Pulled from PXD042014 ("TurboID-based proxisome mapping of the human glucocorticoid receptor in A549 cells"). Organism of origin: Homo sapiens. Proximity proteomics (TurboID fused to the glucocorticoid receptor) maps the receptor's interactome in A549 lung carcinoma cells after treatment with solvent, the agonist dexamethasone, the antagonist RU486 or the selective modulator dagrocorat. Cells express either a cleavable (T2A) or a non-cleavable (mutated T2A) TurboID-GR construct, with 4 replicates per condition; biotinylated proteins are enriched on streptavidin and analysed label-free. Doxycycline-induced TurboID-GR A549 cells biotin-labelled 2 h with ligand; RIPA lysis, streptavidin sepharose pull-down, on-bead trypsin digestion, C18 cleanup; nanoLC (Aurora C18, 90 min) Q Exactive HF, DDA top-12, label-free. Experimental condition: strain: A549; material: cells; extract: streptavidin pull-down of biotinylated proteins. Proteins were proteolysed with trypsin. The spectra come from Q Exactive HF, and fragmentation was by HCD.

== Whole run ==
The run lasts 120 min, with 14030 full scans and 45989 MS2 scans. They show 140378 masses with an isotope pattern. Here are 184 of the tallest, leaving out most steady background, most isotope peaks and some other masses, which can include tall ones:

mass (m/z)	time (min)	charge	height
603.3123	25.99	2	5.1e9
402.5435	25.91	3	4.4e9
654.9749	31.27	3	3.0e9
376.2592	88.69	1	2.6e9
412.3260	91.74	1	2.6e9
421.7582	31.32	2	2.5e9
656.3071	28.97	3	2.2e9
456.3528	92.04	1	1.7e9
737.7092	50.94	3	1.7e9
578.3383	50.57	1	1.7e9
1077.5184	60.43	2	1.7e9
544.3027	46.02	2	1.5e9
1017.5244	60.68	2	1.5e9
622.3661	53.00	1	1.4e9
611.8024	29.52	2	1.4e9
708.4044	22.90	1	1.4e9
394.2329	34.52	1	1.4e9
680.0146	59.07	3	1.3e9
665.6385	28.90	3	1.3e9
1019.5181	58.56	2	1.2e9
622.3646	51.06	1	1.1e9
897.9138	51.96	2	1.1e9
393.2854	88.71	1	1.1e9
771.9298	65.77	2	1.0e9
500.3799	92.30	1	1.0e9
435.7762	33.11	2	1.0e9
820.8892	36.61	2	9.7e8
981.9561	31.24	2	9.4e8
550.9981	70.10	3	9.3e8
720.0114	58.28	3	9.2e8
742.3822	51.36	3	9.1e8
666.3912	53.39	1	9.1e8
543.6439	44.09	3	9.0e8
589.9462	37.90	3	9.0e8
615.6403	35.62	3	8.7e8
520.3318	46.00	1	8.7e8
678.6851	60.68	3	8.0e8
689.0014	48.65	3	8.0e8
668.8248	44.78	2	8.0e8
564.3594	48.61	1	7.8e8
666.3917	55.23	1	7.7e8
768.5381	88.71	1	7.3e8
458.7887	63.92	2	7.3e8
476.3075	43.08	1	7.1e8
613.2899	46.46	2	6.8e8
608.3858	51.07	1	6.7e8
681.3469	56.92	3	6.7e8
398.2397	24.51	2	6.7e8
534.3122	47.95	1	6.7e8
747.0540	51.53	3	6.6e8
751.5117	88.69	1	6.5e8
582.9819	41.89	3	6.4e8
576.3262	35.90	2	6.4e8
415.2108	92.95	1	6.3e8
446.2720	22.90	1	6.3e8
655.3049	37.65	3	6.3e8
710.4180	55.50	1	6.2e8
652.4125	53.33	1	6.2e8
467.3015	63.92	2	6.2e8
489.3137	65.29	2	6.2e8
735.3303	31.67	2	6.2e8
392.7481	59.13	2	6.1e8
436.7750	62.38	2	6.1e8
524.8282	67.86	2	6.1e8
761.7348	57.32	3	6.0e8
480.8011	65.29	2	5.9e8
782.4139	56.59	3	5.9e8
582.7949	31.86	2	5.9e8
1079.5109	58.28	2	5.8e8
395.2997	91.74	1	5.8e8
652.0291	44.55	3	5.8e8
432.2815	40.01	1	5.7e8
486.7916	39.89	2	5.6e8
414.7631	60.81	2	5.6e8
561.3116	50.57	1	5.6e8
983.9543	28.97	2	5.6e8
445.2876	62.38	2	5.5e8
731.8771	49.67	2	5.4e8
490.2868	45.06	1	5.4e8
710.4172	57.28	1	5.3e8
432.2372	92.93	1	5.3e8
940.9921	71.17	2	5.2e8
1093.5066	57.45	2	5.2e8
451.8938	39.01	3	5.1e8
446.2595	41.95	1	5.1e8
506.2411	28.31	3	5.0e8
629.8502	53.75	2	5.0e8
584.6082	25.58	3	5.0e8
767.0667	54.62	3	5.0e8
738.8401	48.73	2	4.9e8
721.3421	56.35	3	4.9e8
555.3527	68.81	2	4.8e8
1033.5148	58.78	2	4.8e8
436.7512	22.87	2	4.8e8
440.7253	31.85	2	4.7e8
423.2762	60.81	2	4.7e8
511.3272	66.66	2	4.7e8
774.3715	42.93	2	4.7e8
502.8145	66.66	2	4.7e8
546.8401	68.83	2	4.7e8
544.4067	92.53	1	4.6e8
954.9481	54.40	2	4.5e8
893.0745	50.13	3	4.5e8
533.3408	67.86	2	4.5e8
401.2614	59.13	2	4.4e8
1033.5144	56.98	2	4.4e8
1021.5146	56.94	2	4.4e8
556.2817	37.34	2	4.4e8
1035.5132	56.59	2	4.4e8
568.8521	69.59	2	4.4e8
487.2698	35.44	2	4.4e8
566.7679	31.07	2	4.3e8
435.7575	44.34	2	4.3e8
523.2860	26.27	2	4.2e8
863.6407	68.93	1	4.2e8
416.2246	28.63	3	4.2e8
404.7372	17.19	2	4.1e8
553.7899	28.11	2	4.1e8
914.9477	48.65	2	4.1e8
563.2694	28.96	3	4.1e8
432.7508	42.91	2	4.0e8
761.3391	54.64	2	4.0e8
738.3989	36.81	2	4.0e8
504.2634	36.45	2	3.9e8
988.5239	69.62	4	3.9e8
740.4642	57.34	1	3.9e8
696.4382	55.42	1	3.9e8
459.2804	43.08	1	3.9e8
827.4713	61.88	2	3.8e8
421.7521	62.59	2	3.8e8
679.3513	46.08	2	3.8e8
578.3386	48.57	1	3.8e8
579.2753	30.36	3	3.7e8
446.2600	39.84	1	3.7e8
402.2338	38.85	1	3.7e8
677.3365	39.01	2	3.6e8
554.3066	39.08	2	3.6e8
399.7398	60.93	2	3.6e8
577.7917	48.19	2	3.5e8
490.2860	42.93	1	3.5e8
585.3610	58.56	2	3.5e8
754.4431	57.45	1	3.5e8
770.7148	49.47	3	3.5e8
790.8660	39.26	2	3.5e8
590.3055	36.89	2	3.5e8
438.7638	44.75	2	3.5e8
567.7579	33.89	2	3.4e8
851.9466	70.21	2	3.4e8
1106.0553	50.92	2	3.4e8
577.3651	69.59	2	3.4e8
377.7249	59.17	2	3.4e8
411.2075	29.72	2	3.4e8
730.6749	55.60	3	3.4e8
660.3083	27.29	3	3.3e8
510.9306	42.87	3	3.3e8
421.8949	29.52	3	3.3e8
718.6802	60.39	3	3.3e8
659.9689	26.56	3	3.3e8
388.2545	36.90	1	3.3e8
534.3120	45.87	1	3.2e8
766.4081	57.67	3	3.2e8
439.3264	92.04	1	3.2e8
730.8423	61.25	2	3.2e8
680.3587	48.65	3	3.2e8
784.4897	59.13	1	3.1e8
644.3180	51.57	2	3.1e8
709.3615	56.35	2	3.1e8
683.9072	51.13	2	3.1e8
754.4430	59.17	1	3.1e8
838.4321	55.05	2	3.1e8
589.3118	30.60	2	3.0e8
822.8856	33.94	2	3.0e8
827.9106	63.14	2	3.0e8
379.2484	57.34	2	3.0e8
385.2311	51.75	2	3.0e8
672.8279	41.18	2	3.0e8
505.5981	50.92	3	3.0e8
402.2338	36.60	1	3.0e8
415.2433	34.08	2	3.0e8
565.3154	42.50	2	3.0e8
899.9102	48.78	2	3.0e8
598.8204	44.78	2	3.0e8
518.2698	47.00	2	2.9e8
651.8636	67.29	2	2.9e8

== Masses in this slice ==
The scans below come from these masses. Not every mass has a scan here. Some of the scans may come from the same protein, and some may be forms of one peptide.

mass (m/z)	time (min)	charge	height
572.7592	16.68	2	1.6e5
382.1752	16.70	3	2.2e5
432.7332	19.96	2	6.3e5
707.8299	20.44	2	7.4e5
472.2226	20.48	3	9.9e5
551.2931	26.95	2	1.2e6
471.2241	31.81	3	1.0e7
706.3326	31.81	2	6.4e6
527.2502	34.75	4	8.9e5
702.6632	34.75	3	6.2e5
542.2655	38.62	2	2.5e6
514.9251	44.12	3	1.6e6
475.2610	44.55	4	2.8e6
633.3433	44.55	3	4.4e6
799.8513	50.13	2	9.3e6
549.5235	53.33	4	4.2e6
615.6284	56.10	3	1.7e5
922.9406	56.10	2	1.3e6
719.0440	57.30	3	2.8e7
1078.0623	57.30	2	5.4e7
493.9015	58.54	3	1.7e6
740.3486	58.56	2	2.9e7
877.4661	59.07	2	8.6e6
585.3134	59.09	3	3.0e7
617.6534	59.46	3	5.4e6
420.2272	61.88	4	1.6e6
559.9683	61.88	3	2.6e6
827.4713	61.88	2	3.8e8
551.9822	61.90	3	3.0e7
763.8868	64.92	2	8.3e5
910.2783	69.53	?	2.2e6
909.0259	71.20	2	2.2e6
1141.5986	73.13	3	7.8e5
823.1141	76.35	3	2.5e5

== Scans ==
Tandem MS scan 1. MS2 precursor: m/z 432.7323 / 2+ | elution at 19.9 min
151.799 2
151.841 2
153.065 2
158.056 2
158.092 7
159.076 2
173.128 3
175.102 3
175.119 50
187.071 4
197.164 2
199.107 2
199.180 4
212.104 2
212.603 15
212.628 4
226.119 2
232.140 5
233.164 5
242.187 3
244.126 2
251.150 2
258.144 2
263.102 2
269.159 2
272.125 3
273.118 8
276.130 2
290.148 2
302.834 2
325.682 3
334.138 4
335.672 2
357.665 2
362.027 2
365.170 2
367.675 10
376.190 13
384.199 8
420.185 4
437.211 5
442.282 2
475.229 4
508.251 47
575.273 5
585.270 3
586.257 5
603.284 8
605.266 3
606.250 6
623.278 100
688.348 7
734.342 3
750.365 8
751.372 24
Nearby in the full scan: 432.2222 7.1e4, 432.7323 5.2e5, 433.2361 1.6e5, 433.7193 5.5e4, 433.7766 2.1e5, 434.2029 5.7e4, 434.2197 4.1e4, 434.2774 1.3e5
First choice: IKDAFDR, almost certain, 99%
Protein: 6-phosphogluconate dehydrogenase, decarboxylating (PGD, P52209)
Peak identities: 175.12: y(1), 290.15: y(2), 437.21: y(3), 508.25: y(4), 623.28: y(5), 751.37: y(6), 376.19: y(6)(2+), 242.19: b(2), 158.09: y(1)-NH3, 273.12: y(2)-NH3, 420.19: y(3)-NH3, 605.27: y(5)-H2O, 606.25: y(5)-NH3, 734.34: y(6)-NH3, 367.68: y(6)-NH3(2+), 159.08: int DA-CO, 187.07: int DA, 263.10: int FD, 334.14: int DAF

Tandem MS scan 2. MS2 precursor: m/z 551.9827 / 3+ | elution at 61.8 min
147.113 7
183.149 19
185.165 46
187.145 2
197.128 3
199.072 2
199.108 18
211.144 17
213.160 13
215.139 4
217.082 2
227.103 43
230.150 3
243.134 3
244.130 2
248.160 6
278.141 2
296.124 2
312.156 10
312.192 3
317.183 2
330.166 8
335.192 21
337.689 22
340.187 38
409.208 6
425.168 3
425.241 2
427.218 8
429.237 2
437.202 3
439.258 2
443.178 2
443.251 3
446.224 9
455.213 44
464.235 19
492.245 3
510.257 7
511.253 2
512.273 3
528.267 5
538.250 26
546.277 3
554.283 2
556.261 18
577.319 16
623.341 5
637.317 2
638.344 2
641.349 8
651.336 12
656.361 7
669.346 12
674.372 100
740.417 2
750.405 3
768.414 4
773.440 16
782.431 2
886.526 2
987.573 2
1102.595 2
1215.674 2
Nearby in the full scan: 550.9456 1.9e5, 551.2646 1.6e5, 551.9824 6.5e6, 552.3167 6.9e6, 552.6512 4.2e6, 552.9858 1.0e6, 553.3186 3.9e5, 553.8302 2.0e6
First choice: LVPELDTIVPLESTK, almost certain, 99%
Protein: Propionyl-CoA carboxylase beta chain, mitochondrial (PCCB, P05166)
Peak identities: 147.11: y(1), 248.16: y(2), 335.19: y(3), 464.24: y(4), 577.32: y(5), 674.37: y(6), 337.69: y(6)(2+), 773.44: y(7), 886.53: y(8), 987.57: y(9), 1102.60: y(10), 1215.67: y(11), 213.16: b(2), 439.26: b(4), 768.41: b(7), 230.15: y(2)-H2O, 317.18: y(3)-H2O, 446.22: y(4)-H2O, 656.36: y(6)-H2O, 750.41: b(7)-H2O, 185.17: a(2), 740.42: a(7), 183.15: int PL-CO, 187.15: int TI-CO, 197.13: int VP, 199.07: int DT-H2O, 199.11: int PE-CO, 211.14: int PL, 215.14: int TI, 217.08: int DT, 227.10: int PE, 243.13: int EL, 312.16: int LDT-H2O, 330.17: int LDT, 340.19: int PEL, 427.22: int PLES, 429.24: int DTIV, 443.25: int LDTI, 455.21: int PELD, 528.27: int PLEST, 556.26: int PELDT, 669.35: int PELDTI

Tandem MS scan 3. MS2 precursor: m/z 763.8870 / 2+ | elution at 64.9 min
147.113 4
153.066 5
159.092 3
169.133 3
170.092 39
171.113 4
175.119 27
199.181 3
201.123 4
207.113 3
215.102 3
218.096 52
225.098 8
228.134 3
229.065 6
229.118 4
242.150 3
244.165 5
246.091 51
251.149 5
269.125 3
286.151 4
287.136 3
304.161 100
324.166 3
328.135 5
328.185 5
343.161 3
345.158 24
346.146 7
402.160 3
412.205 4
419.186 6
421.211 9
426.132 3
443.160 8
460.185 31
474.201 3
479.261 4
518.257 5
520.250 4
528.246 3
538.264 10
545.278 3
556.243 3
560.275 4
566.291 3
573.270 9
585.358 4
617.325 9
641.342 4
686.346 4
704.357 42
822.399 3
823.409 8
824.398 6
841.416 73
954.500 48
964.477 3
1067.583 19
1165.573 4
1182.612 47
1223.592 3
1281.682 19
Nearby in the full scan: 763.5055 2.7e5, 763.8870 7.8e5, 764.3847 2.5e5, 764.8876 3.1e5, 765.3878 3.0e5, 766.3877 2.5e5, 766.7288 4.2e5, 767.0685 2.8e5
First choice: NMVDIIHSVVDER, almost certain, 99%
Protein: Propionyl-CoA carboxylase beta chain, mitochondrial (PCCB, P05166)
Peak identities: 175.12: y(1), 304.16: y(2), 419.19: y(3), 518.26: y(4), 617.33: y(5), 704.36: y(6), 841.42: y(7), 421.21: y(7)(2+), 954.50: y(8), 1067.58: y(9), 1182.61: y(10), 1281.68: y(11), 641.34: y(11)(2+), 246.09: b(2), 345.16: b(3), 460.19: b(4), 573.27: b(5), 823.41: b(7), 286.15: y(2)-H2O, 287.14: y(2)-NH3, 402.16: y(3)-NH3, 1165.57: y(10)-NH3, 229.07: b(2)-NH3, 328.14: b(3)-NH3, 443.16: b(4)-NH3, 556.24: b(5)-NH3, 218.10: a(2), 545.28: a(5), 201.12: int DI-CO, 215.10: int VD, 225.10: int HS, 229.12: int DI, 251.15: int IH, 324.17: int HSV, 328.19: int VDI, 346.15: int MVD, 479.26: int DIIH

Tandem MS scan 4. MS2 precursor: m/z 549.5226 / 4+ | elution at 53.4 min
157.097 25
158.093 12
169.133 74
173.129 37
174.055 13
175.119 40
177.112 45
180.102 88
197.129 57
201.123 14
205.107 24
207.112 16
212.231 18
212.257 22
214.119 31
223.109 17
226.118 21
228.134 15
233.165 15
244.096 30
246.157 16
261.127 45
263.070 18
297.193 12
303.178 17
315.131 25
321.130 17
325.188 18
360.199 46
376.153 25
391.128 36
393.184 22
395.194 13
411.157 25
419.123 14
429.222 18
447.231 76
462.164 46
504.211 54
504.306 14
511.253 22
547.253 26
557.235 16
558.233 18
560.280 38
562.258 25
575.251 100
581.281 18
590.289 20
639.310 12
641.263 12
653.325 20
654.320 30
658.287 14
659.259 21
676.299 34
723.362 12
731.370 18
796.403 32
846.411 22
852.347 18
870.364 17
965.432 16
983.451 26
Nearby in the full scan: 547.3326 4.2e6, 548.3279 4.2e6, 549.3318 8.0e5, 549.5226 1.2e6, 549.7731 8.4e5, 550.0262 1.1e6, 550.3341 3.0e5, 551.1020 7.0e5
First choice: no peptide assigned

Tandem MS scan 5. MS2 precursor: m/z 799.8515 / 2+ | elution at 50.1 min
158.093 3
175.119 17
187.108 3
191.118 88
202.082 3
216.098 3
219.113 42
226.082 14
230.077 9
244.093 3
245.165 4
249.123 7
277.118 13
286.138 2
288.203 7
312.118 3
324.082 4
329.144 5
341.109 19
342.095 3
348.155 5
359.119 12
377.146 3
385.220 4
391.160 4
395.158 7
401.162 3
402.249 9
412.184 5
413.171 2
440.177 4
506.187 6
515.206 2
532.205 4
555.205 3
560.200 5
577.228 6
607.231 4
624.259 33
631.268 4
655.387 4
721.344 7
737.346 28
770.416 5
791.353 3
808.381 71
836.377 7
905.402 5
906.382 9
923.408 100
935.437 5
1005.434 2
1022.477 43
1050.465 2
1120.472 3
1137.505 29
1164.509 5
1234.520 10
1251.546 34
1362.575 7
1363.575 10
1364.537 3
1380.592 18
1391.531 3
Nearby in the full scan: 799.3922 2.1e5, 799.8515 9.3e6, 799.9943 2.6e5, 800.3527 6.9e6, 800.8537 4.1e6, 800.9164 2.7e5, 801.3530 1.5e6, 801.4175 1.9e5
First choice: AFENDVDALC(cys)NLR, highly likely, 90%
Protein: Propionyl-CoA carboxylase beta chain, mitochondrial (PCCB, P05166)
Peak identities: 175.12: y(1), 288.20: y(2), 402.25: y(3), 624.26: y(4), 737.35: y(5), 808.38: y(6), 923.41: y(7), 1022.48: y(8), 1137.51: y(9), 1251.55: y(10), 1380.59: y(11), 219.11: b(2), 348.16: b(3), 577.23: b(5), 158.09: y(1)-NH3, 385.22: y(3)-NH3, 607.23: y(4)-NH3, 791.35: y(6)-NH3, 905.40: y(7)-H2O, 906.38: y(7)-NH3, 1120.47: y(9)-NH3, 1234.52: y(10)-NH3, 1362.58: y(11)-H2O, 1363.58: y(11)-NH3, 560.20: b(5)-NH3, 191.12: a(2), 202.08: int ND-CO, 216.10: int EN-CO, 226.08: int EN-H2O, 230.08: int ND, 244.09: int EN, 249.12: int FE-CO, 277.12: int FE, 286.14: int VDA, 329.14: int NDV, 341.11: int END-H2O, 359.12: int END, 391.16: int FEN, 506.19: int FEND

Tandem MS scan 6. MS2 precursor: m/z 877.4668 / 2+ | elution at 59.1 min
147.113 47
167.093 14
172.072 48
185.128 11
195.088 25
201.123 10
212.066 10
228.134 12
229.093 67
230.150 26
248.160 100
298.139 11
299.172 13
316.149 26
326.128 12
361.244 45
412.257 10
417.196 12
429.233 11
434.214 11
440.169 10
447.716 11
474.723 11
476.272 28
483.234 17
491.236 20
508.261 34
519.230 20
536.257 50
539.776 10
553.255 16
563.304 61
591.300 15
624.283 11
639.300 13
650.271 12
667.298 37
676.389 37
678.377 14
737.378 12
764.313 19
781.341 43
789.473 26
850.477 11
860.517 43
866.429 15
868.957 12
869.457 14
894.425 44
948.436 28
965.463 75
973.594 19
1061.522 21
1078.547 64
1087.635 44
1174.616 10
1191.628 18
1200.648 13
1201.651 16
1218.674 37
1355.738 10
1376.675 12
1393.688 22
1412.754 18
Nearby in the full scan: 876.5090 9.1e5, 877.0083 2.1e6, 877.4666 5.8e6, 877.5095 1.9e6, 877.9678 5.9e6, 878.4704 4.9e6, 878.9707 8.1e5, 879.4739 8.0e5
First choice: NGGLGHMNIALLSDLTK, almost certain, 99%
Protein: Thioredoxin-dependent peroxide reductase, mitochondrial (PRDX3, P30048)
Peak identities: 147.11: y(1), 248.16: y(2), 361.24: y(3), 476.27: y(4), 563.30: y(5), 676.39: y(6), 789.47: y(7), 860.52: y(8), 973.59: y(9), 1087.64: y(10), 1218.67: y(11), 1355.74: y(12), 678.38: y(12)(2+), 1412.75: y(13), 172.07: b(2), 229.09: b(3), 536.26: b(6), 667.30: b(7), 781.34: b(8), 894.43: b(9), 447.72: b(9)(2+), 965.46: b(10), 483.23: b(10)(2+), 1078.55: b(11), 539.78: b(11)(2+), 1191.63: b(12), 1393.69: b(14), 230.15: y(2)-H2O, 1201.65: y(11)-NH3, 212.07: b(3)-NH3, 519.23: b(6)-NH3, 650.27: b(7)-NH3, 764.31: b(8)-NH3, 948.44: b(10)-NH3, 474.72: b(10)-NH3(2+), 1061.52: b(11)-NH3, 508.26: a(6), 639.30: a(7), 866.43: a(9), 868.96: precursor-NH3(2+), 167.09: int GH-CO, 185.13: int IA, 195.09: int GH, 201.12: int LS, 228.13: int NI, 298.14: int LSD-H2O, 299.17: int NIA, 316.15: int LSD, 326.13: int GHM, 412.26: int NIAL, 417.20: int SDLT, 429.23: int LLSD, 440.17: int GHMN, 869.46: precursor-NH3(2+) iso1

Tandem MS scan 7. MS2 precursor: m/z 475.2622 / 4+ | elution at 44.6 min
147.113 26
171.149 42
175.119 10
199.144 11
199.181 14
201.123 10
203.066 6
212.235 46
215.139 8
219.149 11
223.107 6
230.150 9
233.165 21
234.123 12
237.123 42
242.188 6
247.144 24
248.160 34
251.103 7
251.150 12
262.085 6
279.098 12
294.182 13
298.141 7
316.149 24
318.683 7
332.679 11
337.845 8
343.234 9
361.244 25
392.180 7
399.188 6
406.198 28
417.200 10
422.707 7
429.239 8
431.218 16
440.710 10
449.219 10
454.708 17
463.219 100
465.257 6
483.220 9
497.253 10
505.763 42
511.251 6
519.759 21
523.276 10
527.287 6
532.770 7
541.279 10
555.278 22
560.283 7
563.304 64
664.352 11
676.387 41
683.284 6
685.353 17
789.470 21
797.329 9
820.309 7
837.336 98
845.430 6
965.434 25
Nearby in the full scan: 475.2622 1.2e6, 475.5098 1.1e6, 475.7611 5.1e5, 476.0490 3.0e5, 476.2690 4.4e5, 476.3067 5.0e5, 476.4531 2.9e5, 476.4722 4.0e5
Against scan 6, this peptide measures about 144.10 Da heavier. The peaks in common include that scan's y(1), y(2), y(3), y(5), y(6) and y(7). Moved by the same mass, divided by the ion's charge: scan 6's b(9)(2+) to 519.76 (b(10)(2+) here), b(10)(2+) to 555.28 (b(11)(2+) here).
First choice: KNGGLGHM(ox)NIALLSDLTK, almost certain, 99%
Protein: Thioredoxin-dependent peroxide reductase, mitochondrial (PRDX3, P30048)
Peak identities: 147.11: y(1), 248.16: y(2), 361.24: y(3), 563.30: y(5), 676.39: y(6), 789.47: y(7), 664.35: b(7), 332.68: b(7)(2+), 406.20: b(8)(2+), 463.22: b(9)(2+), 519.76: b(10)(2+), 555.28: b(11)(2+), 230.15: y(2)-H2O, 343.23: y(3)-H2O, 454.71: b(9)-NH3(2+), 511.25: b(10)-NH3(2+), 298.14: int LSD-H2O, 316.15: int LSD, 417.20: int SDLT

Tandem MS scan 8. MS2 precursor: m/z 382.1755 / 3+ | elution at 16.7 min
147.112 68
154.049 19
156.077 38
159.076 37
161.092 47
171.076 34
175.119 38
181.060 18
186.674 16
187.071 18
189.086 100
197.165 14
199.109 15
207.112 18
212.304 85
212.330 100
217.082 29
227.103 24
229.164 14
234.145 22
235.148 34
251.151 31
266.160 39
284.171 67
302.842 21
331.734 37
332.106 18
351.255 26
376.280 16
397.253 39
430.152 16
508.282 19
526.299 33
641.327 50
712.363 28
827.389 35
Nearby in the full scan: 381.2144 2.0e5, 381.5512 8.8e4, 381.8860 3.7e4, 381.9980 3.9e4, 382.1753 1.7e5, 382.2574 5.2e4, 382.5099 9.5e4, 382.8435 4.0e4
First choice: TSEDADELHK, almost certain, 99%
Protein: Nuclear pore complex protein Nup50 (NUP50, Q9UKX7)
Peak identities: 147.11: y(1), 284.17: y(2), 397.25: y(3), 526.30: y(4), 641.33: y(5), 712.36: y(6), 827.39: y(7), 189.09: b(2), 266.16: y(2)-H2O, 508.28: y(4)-H2O, 171.08: b(2)-H2O, 161.09: a(2), 159.08: int DA-CO, 187.07: int DA, 217.08: int SE, 251.15: int LH, 332.11: int SED

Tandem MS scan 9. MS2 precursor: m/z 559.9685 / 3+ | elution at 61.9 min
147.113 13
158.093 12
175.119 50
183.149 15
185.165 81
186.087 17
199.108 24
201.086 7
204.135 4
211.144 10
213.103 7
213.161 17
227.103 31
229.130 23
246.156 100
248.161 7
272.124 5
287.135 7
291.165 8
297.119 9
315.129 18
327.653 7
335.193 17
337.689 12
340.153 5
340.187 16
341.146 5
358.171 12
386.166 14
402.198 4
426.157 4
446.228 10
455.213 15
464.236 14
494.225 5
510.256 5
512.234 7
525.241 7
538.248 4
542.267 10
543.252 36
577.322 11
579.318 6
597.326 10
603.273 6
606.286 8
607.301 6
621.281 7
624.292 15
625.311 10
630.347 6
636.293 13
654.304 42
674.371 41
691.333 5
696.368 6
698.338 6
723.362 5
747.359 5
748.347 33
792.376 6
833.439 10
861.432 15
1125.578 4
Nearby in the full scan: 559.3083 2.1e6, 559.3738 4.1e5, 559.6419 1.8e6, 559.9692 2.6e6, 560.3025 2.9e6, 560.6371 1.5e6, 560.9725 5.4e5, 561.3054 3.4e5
Compared with scan 2, this peptide measures about 23.96 Da heavier. Recurring here: scan 2's b(2), y(1), y(2), y(3), y(4), y(5), y(6) and y(6)(2+). Moved by the same mass: scan 2's b(7) to 792.38.
First choice: LVPELDTIVPLESTK with an aluminium ion in place of three protons (+23.958 Da); the site is not settled, highly likely, 90%
Protein: Propionyl-CoA carboxylase beta chain, mitochondrial (PCCB, P05166)
Peak identities: 147.11: y(1), 248.16: y(2), 335.19: y(3), 464.24: y(4), 577.32: y(5), 674.37: y(6), 337.69: y(6)(2+), 213.16: b(2), 691.33: b(6), 792.38: b(7), 446.23: y(4)-H2O, 185.17: a(2), 340.19: int PEL

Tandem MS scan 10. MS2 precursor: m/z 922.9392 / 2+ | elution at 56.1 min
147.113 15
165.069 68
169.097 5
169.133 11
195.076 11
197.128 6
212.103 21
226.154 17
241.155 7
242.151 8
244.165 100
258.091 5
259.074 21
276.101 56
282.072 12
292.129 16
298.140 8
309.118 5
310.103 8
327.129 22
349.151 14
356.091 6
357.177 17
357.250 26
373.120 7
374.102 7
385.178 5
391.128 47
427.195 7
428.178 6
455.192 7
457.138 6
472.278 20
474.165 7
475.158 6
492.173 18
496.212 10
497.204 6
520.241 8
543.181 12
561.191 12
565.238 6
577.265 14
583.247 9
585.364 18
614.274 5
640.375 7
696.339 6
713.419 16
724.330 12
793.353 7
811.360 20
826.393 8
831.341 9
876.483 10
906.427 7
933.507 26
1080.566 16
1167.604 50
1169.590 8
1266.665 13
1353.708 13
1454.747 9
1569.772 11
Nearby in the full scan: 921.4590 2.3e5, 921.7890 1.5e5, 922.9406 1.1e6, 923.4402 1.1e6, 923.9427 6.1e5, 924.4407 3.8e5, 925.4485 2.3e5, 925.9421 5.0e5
First choice: M(ox)QDTSVSFGYQLDLPK, almost certain, 99%
Protein: Mitochondrial import receptor subunit TOM40 homolog (TOMM40, O96008)
Peak identities: 147.11: y(1), 244.17: y(2), 357.25: y(3), 472.28: y(4), 585.36: y(5), 713.42: y(6), 876.48: y(7), 933.51: y(8), 1080.57: y(9), 1167.60: y(10), 1266.67: y(11), 1353.71: y(12), 1454.75: y(13), 1569.77: y(14), 276.10: b(2), 391.13: b(3), 492.17: b(4), 226.15: y(2)-H2O, 212.10: b(2)-CH4SO, 258.09: b(2)-H2O, 259.07: b(2)-NH3, 327.13: b(3)-CH4SO, 373.12: b(3)-H2O, 374.10: b(3)-NH3, 428.18: b(4)-CH4SO, 474.17: b(4)-H2O, 475.16: b(4)-NH3, 561.19: b(5)-H2O, 614.27: b(6)-CH4SO, 242.15: int QL, 292.13: int YQ, 349.15: int GYQ, 357.18: int QLD, 455.19: int SFGY, 520.24: int YQLD

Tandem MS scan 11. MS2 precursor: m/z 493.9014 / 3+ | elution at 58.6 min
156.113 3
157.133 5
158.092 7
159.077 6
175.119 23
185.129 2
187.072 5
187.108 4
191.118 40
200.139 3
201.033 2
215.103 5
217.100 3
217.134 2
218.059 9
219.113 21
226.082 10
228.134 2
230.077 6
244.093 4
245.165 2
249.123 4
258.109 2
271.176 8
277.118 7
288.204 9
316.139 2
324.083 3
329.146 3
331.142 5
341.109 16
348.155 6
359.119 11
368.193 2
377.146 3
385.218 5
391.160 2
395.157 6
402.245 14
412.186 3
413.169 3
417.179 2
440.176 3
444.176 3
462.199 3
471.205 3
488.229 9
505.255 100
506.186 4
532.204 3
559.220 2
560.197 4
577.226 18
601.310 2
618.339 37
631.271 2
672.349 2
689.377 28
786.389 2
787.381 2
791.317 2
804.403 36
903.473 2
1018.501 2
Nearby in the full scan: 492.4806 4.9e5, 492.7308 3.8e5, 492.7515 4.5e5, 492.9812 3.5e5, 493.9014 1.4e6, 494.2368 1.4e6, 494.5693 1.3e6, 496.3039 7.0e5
Relative to scan 5, the neutral mass is about 119.01 Da lighter. Recurring here: that scan's b(2), b(3), b(5), y(1), y(2) and y(3). Shifted by that mass: scan 5's y(4) to 505.26, y(5) to 618.34, y(6) to 689.38, y(7) to 804.40, y(8) to 903.47.
First choice: AFENDVDALCNLR, almost certain, 99%
Protein: Propionyl-CoA carboxylase beta chain, mitochondrial (PCCB, P05166)
Peak identities: 175.12: y(1), 288.20: y(2), 402.25: y(3), 505.26: y(4), 618.34: y(5), 689.38: y(6), 804.40: y(7), 903.47: y(8), 1018.50: y(9), 219.11: b(2), 348.16: b(3), 462.20: b(4), 577.23: b(5), 791.32: b(7), 158.09: y(1)-NH3, 271.18: y(2)-NH3, 385.22: y(3)-NH3, 601.31: y(5)-NH3, 672.35: y(6)-NH3, 786.39: y(7)-H2O, 787.38: y(7)-NH3, 559.22: b(5)-H2O, 560.20: b(5)-NH3, 191.12: a(2), 488.23: precursor-NH3(3+), 157.13: int AL-CO, 159.08: int DA-CO, 185.13: int AL, 187.07: int DA, 187.11: int DV-CO, 200.14: int NL-CO, 215.10: int DV, 217.10: int LC, 218.06: int CN, 226.08: int EN-H2O, 228.13: int NL, 230.08: int ND, 244.09: int EN, 249.12: int FE-CO, 277.12: int FE, 329.15: int NDV, 331.14: int LCN, 341.11: int END-H2O, 359.12: int END, 391.16: int FEN, 444.18: int NDVD, 506.19: int FEND

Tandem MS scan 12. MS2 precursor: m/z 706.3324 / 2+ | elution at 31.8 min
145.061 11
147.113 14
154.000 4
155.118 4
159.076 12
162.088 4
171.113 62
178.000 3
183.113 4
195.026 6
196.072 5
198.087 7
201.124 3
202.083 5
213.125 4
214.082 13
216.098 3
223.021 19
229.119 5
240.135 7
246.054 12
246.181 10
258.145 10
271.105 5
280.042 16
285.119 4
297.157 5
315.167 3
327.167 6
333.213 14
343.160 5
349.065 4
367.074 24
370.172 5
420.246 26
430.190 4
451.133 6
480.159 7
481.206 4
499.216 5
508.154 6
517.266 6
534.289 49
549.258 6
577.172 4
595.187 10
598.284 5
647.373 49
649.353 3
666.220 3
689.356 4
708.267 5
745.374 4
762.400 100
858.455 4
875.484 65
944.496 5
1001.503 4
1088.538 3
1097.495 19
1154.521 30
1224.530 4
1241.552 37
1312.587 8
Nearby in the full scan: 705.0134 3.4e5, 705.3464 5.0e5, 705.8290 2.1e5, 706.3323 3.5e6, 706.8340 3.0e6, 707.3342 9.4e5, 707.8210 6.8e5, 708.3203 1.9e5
First choice: VASGC(cys)LDINSSVK, highly likely, 90%
Protein: Propionyl-CoA carboxylase beta chain, mitochondrial (PCCB, P05166)
Peak identities: 147.11: y(1), 246.18: y(2), 333.21: y(3), 420.25: y(4), 534.29: y(5), 647.37: y(6), 762.40: y(7), 875.48: y(8), 1097.50: y(9), 1154.52: y(10), 1241.55: y(11), 1312.59: y(12), 171.11: b(2), 258.15: b(3), 315.17: b(4), 517.27: y(5)-NH3, 745.37: y(7)-NH3, 858.46: y(8)-NH3, 1224.53: y(11)-NH3, 240.14: b(3)-H2O, 297.16: b(4)-H2O, 145.06: int SG, 159.08: int AS, 198.09: int ASG-H2O, 201.12: int LD-CO, 202.08: int NS, 216.10: int ASG, 229.12: int LD, 280.04: int GC(cys), 343.16: int DIN, 349.07: int SGC(cys)-H2O, 367.07: int SGC(cys), 451.13: int C(cys)LD, 480.16: int SGC(cys)L, 508.15: int GC(cys)LD

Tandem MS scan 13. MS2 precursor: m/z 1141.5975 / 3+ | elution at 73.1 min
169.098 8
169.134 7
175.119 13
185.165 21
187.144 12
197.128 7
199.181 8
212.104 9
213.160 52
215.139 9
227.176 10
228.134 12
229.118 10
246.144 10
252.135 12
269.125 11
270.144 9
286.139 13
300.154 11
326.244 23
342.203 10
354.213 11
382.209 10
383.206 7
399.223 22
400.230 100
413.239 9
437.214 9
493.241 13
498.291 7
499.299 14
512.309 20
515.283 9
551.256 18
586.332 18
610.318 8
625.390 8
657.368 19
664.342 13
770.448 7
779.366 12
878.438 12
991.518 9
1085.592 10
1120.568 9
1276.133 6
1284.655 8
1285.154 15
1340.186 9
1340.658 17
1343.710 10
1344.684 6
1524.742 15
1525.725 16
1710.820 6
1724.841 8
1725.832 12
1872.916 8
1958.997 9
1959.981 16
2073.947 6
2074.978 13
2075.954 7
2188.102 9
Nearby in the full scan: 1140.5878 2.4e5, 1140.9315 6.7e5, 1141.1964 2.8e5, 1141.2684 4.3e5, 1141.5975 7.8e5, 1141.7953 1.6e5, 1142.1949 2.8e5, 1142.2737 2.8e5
First choice: VLIIDAVQPGNILDSFTVCN(deam)SHVLCIASVPGAR, about even, 50%; or VLIIDAVQPGN(deam)ILDSFTVCNSHVLCIASVPGAR, less likely, 20%; or VLIIDAVQ(deam)PGNILDSFTVCNSHVLCIASVPGAR, less likely, 10%
Protein: C-Jun-amino-terminal kinase-interacting protein 4 (SPAG9, O60271), if the peptide is right
Peak identities (best match): 175.12: y(1), 400.23: y(4), 499.30: y(5), 586.33: y(6), 657.37: y(7), 770.45: y(8), 213.16: b(2), 326.24: b(3), 625.39: b(6), 383.21: y(4)-NH3, 1710.82: y(17)-NH3, 185.17: a(2), 269.13: int PGN, 286.14: int DAV, 300.15: int IDA, 342.20: int IID, 382.21: int VQPG, 399.22: int IDAV, 413.24: int IIDA, 610.32: int PGNILD

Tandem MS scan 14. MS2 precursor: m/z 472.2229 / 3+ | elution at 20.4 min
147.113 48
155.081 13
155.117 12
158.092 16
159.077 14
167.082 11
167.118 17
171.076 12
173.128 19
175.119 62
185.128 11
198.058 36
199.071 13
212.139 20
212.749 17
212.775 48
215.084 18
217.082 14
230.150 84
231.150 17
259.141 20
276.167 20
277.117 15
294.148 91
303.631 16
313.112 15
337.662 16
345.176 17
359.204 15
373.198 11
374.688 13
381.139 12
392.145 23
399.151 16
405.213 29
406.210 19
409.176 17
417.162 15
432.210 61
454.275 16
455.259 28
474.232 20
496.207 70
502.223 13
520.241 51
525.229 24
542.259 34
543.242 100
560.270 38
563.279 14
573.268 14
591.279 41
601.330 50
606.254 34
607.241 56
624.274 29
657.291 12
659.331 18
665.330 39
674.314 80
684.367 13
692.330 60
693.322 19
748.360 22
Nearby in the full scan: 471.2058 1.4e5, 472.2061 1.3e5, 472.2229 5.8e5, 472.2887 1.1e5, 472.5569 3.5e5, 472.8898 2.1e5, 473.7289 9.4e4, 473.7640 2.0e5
First choice: KFEDATVQSDM(ox)K, almost certain, 99%
Protein: Heat shock-related 70 kDa protein 2 (HSPA2, P54652)
Peak identities: 147.11: y(1), 294.15: y(2), 409.18: y(3), 496.21: y(4), 405.21: b(3), 520.24: b(4), 591.28: b(5), 692.33: b(6), 230.15: y(2)-CH4SO, 345.18: y(3)-CH4SO, 392.15: y(3)-NH3, 432.21: y(4)-CH4SO, 560.27: y(5)-CH4SO, 606.25: y(5)-H2O, 607.24: y(5)-NH3, 303.63: y(5)-H2O(2+), 259.14: b(2)-NH3, 573.27: b(5)-H2O, 674.31: b(6)-H2O, 337.66: b(6)-H2O(2+), 563.28: a(5), 277.12: int FE, 417.16: int EDAT

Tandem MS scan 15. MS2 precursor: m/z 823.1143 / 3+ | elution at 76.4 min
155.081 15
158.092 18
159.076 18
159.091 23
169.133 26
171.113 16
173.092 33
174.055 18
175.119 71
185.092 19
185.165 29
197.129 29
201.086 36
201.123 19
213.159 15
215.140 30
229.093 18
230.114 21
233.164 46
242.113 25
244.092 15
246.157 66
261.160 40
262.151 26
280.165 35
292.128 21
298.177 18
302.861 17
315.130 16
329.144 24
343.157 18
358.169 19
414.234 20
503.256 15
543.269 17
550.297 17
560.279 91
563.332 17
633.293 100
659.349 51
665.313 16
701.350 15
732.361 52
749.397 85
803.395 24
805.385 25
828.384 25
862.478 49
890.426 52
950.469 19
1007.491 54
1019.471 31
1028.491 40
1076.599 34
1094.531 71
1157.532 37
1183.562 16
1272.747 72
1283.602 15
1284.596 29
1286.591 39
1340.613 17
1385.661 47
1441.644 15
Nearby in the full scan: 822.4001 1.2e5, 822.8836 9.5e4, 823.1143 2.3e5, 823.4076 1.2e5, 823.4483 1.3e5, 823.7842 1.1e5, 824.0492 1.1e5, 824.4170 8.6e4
First choice: W(kyn)TAISALEYGVPVTLIGEAVFAR, about even, 40%
Protein: 6-phosphogluconate dehydrogenase, decarboxylating (PGD, P52209), if the peptide is right
Peak identities: 175.12: y(1), 246.16: y(2), 563.33: y(5), 749.40: y(7), 862.48: y(8), 1076.60: y(10), 1272.75: y(12), 292.13: b(2), 158.09: y(1)-NH3, 732.36: y(7)-NH3, 280.17: int PVT-H2O, 298.18: int PVT, 159.09: imm. W

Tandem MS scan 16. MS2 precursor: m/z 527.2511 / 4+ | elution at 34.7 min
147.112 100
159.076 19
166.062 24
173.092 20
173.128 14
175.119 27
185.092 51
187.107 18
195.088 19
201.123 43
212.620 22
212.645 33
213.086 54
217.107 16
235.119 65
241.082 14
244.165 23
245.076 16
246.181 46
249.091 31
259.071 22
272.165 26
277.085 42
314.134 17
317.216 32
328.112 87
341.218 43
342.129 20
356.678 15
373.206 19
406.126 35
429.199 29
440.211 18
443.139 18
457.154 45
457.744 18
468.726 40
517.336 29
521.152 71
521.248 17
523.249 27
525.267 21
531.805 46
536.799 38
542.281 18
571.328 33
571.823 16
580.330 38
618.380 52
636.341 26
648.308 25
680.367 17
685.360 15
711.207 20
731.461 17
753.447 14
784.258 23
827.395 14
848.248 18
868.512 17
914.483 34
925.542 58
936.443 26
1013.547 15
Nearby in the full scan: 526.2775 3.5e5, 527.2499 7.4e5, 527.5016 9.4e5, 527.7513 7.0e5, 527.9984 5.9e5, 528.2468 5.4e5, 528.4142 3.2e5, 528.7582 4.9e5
First choice: M(ox)EEDPDDVPHGHITSLAVK, almost certain, 99%
Protein: N-alpha-acetyltransferase 10 (NAA10, P41227)
Peak identities: 147.11: y(1), 246.18: y(2), 317.22: y(3), 517.34: y(5), 618.38: y(6), 731.46: y(7), 868.51: y(8), 925.54: y(9), 531.81: y(10)(2+), 580.33: y(11)(2+), 277.09: b(2), 406.13: b(3), 521.15: b(4), 848.25: b(7), 571.33: y(11)-H2O(2+), 571.82: y(11)-NH3(2+), 213.09: b(2)-CH4SO, 259.07: b(2)-H2O, 342.13: b(3)-CH4SO, 457.15: b(4)-CH4SO, 784.26: b(7)-CH4SO, 249.09: a(2), 328.11: int DPD, 373.21: int TSLA, 429.20: int PHGH, 443.14: int DPDD, 542.28: int PHGHI

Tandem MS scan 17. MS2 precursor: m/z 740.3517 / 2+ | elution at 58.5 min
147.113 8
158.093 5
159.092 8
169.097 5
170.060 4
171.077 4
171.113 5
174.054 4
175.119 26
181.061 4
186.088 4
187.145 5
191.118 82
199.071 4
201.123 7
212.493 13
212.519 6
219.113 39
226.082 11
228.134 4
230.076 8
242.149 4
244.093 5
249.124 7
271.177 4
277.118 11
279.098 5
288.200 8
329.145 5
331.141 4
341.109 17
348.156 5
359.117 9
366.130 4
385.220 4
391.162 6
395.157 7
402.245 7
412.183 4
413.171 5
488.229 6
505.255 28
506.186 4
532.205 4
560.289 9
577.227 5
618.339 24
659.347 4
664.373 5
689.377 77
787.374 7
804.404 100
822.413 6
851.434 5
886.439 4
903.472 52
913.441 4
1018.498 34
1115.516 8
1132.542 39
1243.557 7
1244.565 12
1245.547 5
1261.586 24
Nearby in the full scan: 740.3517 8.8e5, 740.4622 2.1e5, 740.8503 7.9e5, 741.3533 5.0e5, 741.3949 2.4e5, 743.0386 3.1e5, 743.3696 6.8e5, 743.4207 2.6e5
Same neutral mass as scan 11, in a different charge state and at about the same time. The peaks in common include that scan's y(2), y(3), y(4), y(5), y(6), y(7), y(8) and y(9).
First choice: AFENDVDALCNLR, almost certain, 99%
Protein: Propionyl-CoA carboxylase beta chain, mitochondrial (PCCB, P05166)
Peak identities: 175.12: y(1), 288.20: y(2), 402.25: y(3), 505.26: y(4), 618.34: y(5), 689.38: y(6), 804.40: y(7), 903.47: y(8), 1018.50: y(9), 1132.54: y(10), 1261.59: y(11), 219.11: b(2), 348.16: b(3), 577.23: b(5), 158.09: y(1)-NH3, 271.18: y(2)-NH3, 385.22: y(3)-NH3, 488.23: y(4)-NH3, 787.37: y(7)-NH3, 886.44: y(8)-NH3, 1115.52: y(10)-NH3, 1244.57: y(11)-NH3, 191.12: a(2), 226.08: int EN-H2O, 228.13: int NL, 230.08: int ND, 244.09: int EN, 249.12: int FE-CO, 277.12: int FE, 329.15: int NDV, 331.14: int LCN, 391.16: int FEN, 506.19: int FEND

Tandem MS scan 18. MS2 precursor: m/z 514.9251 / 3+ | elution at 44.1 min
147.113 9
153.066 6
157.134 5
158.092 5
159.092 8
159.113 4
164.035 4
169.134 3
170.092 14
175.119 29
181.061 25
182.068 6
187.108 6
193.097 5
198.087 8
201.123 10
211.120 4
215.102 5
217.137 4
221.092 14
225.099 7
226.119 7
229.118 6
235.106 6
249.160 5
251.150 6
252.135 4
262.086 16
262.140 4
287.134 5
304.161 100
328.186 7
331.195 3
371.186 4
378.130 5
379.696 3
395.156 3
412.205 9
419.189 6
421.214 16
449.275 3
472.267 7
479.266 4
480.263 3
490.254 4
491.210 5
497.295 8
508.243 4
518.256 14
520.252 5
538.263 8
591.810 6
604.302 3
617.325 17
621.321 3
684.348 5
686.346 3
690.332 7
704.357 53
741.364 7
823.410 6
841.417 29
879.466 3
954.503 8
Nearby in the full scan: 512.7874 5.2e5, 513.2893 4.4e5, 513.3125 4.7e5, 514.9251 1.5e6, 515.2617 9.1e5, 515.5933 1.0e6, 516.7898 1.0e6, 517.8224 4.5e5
Compared with scan 3, this peptide measures about 15.99 Da heavier. Shared peaks include scan 3's y(2), y(3), y(4), y(5), y(6), y(7), y(7)(2+) and y(8). Moved by the same mass: scan 3's b(2) to 262.09.
First choice: NM(ox)VDIIHSVVDER, almost certain, 99%
Protein: Propionyl-CoA carboxylase beta chain, mitochondrial (PCCB, P05166)
Peak identities: 175.12: y(1), 304.16: y(2), 419.19: y(3), 518.26: y(4), 617.33: y(5), 704.36: y(6), 841.42: y(7), 421.21: y(7)(2+), 954.50: y(8), 591.81: y(10)(2+), 262.09: b(2), 158.09: y(1)-NH3, 287.13: y(2)-NH3, 686.35: y(6)-H2O, 823.41: y(7)-H2O, 412.21: y(7)-H2O(2+), 198.09: b(2)-CH4SO, 159.11: int SV-CO, 187.11: int SV, 201.12: int DI-CO, 215.10: int VD, 225.10: int HS, 229.12: int DI, 251.15: int IH, 328.19: int VDI

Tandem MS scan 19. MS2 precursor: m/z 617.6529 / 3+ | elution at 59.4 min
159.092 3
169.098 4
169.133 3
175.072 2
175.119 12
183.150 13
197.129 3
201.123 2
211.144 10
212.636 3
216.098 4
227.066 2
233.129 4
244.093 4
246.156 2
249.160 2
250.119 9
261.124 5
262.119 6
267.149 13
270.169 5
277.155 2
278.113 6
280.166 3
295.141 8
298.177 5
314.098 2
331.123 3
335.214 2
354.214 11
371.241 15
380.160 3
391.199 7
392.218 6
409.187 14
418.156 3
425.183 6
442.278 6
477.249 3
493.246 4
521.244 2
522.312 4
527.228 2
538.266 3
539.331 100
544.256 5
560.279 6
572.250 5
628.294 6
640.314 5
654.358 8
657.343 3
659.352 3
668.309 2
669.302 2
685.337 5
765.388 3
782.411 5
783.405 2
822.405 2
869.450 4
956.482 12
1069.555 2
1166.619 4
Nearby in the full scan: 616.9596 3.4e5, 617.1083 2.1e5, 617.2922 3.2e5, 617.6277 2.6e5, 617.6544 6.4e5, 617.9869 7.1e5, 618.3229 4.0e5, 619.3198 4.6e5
First choice: FFNYLPLSSQDPAPVR, almost certain, 99%
Protein: Propionyl-CoA carboxylase beta chain, mitochondrial (PCCB, P05166)
Peak identities: 175.12: y(1), 371.24: y(3), 442.28: y(4), 539.33: y(5), 270.17: y(5)(2+), 654.36: y(6), 782.41: y(7), 869.45: y(8), 956.48: y(9), 1166.62: y(11), 295.14: b(2), 409.19: b(3), 572.25: b(4), 685.34: b(5), 354.21: y(3)-NH3, 765.39: y(7)-NH3, 668.31: b(5)-NH3, 267.15: a(2), 544.26: a(4), 657.34: a(5), 169.10: int PA, 169.13: int PV-CO, 175.07: int SS, 183.15: int LP-CO, 197.13: int PV, 201.12: int LS, 211.14: int LP, 216.10: int SQ, 244.09: int QD, 249.16: int YL-CO, 250.12: int NY-CO, 262.12: int FN, 277.16: int YL, 278.11: int NY, 280.17: int PLS-H2O, 298.18: int PLS, 331.12: int SQD, 391.20: int NYL, 418.16: int SSQD, 425.18: int FNY, 538.27: int FNYL, 628.29: int PLSSQD

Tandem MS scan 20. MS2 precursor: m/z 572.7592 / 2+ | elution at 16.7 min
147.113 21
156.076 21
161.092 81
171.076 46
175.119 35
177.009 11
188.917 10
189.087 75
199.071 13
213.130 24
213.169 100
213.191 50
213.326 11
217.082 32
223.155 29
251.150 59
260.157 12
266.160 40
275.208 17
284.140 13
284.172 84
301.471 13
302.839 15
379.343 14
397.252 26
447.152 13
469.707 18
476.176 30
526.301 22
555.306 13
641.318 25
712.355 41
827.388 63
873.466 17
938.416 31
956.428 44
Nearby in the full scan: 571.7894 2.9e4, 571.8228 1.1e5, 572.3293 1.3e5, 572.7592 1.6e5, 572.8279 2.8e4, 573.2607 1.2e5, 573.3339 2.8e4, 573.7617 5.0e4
The same neutral mass as scan 8, in a different charge state and at about the same time. Recurring here: scan 8's b(2), y(1), y(2), y(3), y(4), y(5), y(6) and y(7).
First choice: TSEDADELHK, almost certain, 99%
Protein: Nuclear pore complex protein Nup50 (NUP50, Q9UKX7)
Peak identities: 147.11: y(1), 284.17: y(2), 397.25: y(3), 526.30: y(4), 641.32: y(5), 712.36: y(6), 827.39: y(7), 956.43: y(8), 189.09: b(2), 266.16: y(2)-H2O, 938.42: y(8)-H2O, 469.71: y(8)-H2O(2+), 171.08: b(2)-H2O, 161.09: a(2), 199.07: int SE-H2O, 217.08: int SE, 223.16: int LH-CO, 251.15: int LH

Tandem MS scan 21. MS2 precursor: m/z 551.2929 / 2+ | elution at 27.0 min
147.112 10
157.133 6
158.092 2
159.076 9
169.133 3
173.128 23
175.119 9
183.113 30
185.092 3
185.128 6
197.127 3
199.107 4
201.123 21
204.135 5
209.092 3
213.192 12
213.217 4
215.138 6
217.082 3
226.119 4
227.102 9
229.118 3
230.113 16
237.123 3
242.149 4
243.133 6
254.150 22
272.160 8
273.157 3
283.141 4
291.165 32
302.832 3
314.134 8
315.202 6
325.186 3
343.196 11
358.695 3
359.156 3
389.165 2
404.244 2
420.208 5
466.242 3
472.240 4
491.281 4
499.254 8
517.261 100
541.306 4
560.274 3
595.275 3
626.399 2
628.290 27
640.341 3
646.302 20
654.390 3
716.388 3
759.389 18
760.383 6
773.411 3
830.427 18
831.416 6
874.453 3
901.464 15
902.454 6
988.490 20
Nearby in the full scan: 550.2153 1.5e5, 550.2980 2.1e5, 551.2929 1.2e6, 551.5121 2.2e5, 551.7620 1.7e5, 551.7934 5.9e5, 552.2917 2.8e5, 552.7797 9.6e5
First choice: LAGTEAPRMR, more likely than not, 80%
Protein: Zinc finger protein 174 (ZNF174, Q15697), if the peptide is right
Peak identities: 175.12: y(1), 759.39: y(6), 988.49: y(9), 185.13: b(2), 242.15: b(3), 343.20: b(4), 472.24: b(5), 158.09: y(1)-NH3, 325.19: b(4)-H2O, 157.13: a(2), 315.20: a(4)

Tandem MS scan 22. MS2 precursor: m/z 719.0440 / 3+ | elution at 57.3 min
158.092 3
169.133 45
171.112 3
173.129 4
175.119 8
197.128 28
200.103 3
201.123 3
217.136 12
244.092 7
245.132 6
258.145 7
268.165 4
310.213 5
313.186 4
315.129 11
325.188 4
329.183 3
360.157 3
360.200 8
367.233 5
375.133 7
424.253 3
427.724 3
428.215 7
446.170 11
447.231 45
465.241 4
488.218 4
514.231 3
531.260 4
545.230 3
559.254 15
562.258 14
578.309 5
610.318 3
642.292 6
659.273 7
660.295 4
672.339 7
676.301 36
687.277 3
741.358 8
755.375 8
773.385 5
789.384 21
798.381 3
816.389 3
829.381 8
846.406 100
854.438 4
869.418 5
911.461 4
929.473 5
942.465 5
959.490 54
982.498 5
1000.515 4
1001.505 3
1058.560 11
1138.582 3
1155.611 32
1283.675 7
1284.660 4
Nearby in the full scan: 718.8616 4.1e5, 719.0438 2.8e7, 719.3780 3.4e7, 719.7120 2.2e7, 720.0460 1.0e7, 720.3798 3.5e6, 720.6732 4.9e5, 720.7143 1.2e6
First choice: IMDQAITVGAPVIGLNDSGGAR, almost certain, 99%
Protein: Propionyl-CoA carboxylase beta chain, mitochondrial (PCCB, P05166)
Peak identities: 175.12: y(1), 360.20: y(4), 447.23: y(5), 562.26: y(6), 676.30: y(7), 789.38: y(8), 846.41: y(9), 959.49: y(10), 1058.56: y(11), 1155.61: y(12), 578.31: y(12)(2+), 1283.68: y(14), 245.13: b(2), 360.16: b(3), 488.22: b(4), 559.25: b(5), 672.34: b(6), 773.39: b(7), 929.47: b(9), 1000.52: b(10), 158.09: y(1)-NH3, 545.23: y(6)-NH3, 659.27: y(7)-NH3, 829.38: y(9)-NH3, 942.47: y(10)-NH3, 1138.58: y(12)-NH3, 755.38: b(7)-H2O, 854.44: b(8)-H2O, 911.46: b(9)-H2O, 982.50: b(10)-H2O, 217.14: a(2), 531.26: a(5), 169.13: int PV-CO, 171.11: int IG, 173.13: int TV-CO, 197.13: int PV, 200.10: int QA, 201.12: int TV, 244.09: int DQ, 258.15: int TVG, 268.17: int APV, 310.21: int PVI, 313.19: int QAI, 315.13: int DQA, 325.19: int VGAP, 329.18: int TVGA, 367.23: int PVIG, 375.13: int MDQ, 428.22: int DQAI, 446.17: int MDQA

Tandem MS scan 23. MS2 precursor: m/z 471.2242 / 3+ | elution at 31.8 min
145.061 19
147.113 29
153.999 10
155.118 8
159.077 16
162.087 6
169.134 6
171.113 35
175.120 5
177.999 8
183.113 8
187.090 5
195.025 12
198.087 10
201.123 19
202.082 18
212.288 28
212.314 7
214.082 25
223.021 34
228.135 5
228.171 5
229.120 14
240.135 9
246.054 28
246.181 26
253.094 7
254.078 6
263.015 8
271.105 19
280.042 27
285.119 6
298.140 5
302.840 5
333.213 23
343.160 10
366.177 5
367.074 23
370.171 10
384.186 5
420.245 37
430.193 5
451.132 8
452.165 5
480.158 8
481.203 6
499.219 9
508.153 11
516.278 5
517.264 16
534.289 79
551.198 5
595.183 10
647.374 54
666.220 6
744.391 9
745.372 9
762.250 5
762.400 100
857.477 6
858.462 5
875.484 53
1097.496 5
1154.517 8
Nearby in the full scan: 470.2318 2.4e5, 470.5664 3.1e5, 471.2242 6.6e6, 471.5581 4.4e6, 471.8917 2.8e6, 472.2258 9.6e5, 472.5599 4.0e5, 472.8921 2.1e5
The same neutral mass as scan 12, in a different charge state and at about the same time. Recurring here: scan 12's y(3), y(4), y(5), y(6), y(7), y(8), y(9) and y(10).
First choice: VASGC(cys)LDINSSVK, highly likely, 90%
Protein: Propionyl-CoA carboxylase beta chain, mitochondrial (PCCB, P05166)
Peak identities: 147.11: y(1), 246.18: y(2), 333.21: y(3), 420.25: y(4), 534.29: y(5), 647.37: y(6), 762.40: y(7), 875.48: y(8), 1097.50: y(9), 1154.52: y(10), 171.11: b(2), 228.17: y(2)-H2O, 516.28: y(5)-H2O, 517.26: y(5)-NH3, 744.39: y(7)-H2O, 745.37: y(7)-NH3, 857.48: y(8)-H2O, 858.46: y(8)-NH3, 240.14: b(3)-H2O, 145.06: int SG, 159.08: int AS, 201.12: int LD-CO, 202.08: int NS, 228.14: int IN, 229.12: int LD, 280.04: int GC(cys), 343.16: int DIN, 367.07: int SGC(cys), 430.19: int DINS, 451.13: int C(cys)LD, 480.16: int SGC(cys)L, 508.15: int GC(cys)LD

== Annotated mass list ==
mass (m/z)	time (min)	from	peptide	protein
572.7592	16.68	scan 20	TSEDADELHK	NUP50
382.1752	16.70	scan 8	TSEDADELHK	NUP50
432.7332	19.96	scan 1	IKDAFDR	PGD
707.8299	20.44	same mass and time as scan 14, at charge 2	KFEDATVQSDM(ox)K	HSPA2
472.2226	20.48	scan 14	KFEDATVQSDM(ox)K	HSPA2
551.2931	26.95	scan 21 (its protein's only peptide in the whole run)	LAGTEAPRMR (uncertain)	ZNF174, if the peptide is right (rests on one peptide)
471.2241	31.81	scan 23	VASGC(cys)LDINSSVK	PCCB
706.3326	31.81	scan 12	VASGC(cys)LDINSSVK	PCCB
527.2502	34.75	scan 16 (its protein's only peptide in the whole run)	M(ox)EEDPDDVPHGHITSLAVK	NAA10 (rests on one peptide)
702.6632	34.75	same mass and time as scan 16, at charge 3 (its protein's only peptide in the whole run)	M(ox)EEDPDDVPHGHITSLAVK	NAA10 (rests on one peptide)
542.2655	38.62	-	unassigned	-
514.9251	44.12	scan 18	NM(ox)VDIIHSVVDER	PCCB
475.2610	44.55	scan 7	KNGGLGHM(ox)NIALLSDLTK	PRDX3
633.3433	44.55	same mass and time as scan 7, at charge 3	KNGGLGHM(ox)NIALLSDLTK	PRDX3
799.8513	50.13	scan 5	AFENDVDALC(cys)NLR	PCCB
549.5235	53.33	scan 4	unassigned	-
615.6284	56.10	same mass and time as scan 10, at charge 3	M(ox)QDTSVSFGYQLDLPK	TOMM40
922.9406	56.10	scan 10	M(ox)QDTSVSFGYQLDLPK	TOMM40
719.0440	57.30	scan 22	IMDQAITVGAPVIGLNDSGGAR	PCCB
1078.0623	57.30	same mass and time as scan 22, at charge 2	IMDQAITVGAPVIGLNDSGGAR	PCCB
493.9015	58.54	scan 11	AFENDVDALCNLR	PCCB
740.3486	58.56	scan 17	AFENDVDALCNLR	PCCB
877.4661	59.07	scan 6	NGGLGHMNIALLSDLTK	PRDX3
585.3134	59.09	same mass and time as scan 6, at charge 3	NGGLGHMNIALLSDLTK	PRDX3
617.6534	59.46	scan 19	FFNYLPLSSQDPAPVR	PCCB
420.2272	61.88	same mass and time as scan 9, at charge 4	LVPELDTIVPLESTK with an aluminium ion in place of three protons (+23.958 Da) (unlocalised)	PCCB
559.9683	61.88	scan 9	LVPELDTIVPLESTK, carrying an aluminium ion in place of three protons (+23.958 Da) at an undetermined site	PCCB
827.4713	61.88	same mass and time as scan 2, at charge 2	LVPELDTIVPLESTK	PCCB
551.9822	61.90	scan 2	LVPELDTIVPLESTK	PCCB
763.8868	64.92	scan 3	NMVDIIHSVVDER	PCCB
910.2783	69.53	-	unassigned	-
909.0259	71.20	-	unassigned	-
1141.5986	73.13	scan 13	VLIIDAVQPGNILDSFTVCN(deam)SHVLCIASVPGAR (only a guess)	SPAG9, if the peptide is right
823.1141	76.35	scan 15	W(kyn)TAISALEYGVPVTLIGEAVFAR (only a guess)	PGD, if the peptide is right

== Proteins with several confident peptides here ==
- Scans 2, 3, 5, 9, 11, 12, 17, 18, 19, 22 and 23: 6 peptides of Propionyl-CoA carboxylase beta chain, mitochondrial (PCCB, P05166). These scans cover residues 144-165, 260-272, 274-289, 298-312, 315-327 and 361-373 of its 539 residues.
- Scans 6 and 7: 2 peptides of Thioredoxin-dependent peroxide reductase, mitochondrial (PRDX3, P30048). These scans cover residues 149-166 of its 256 residues.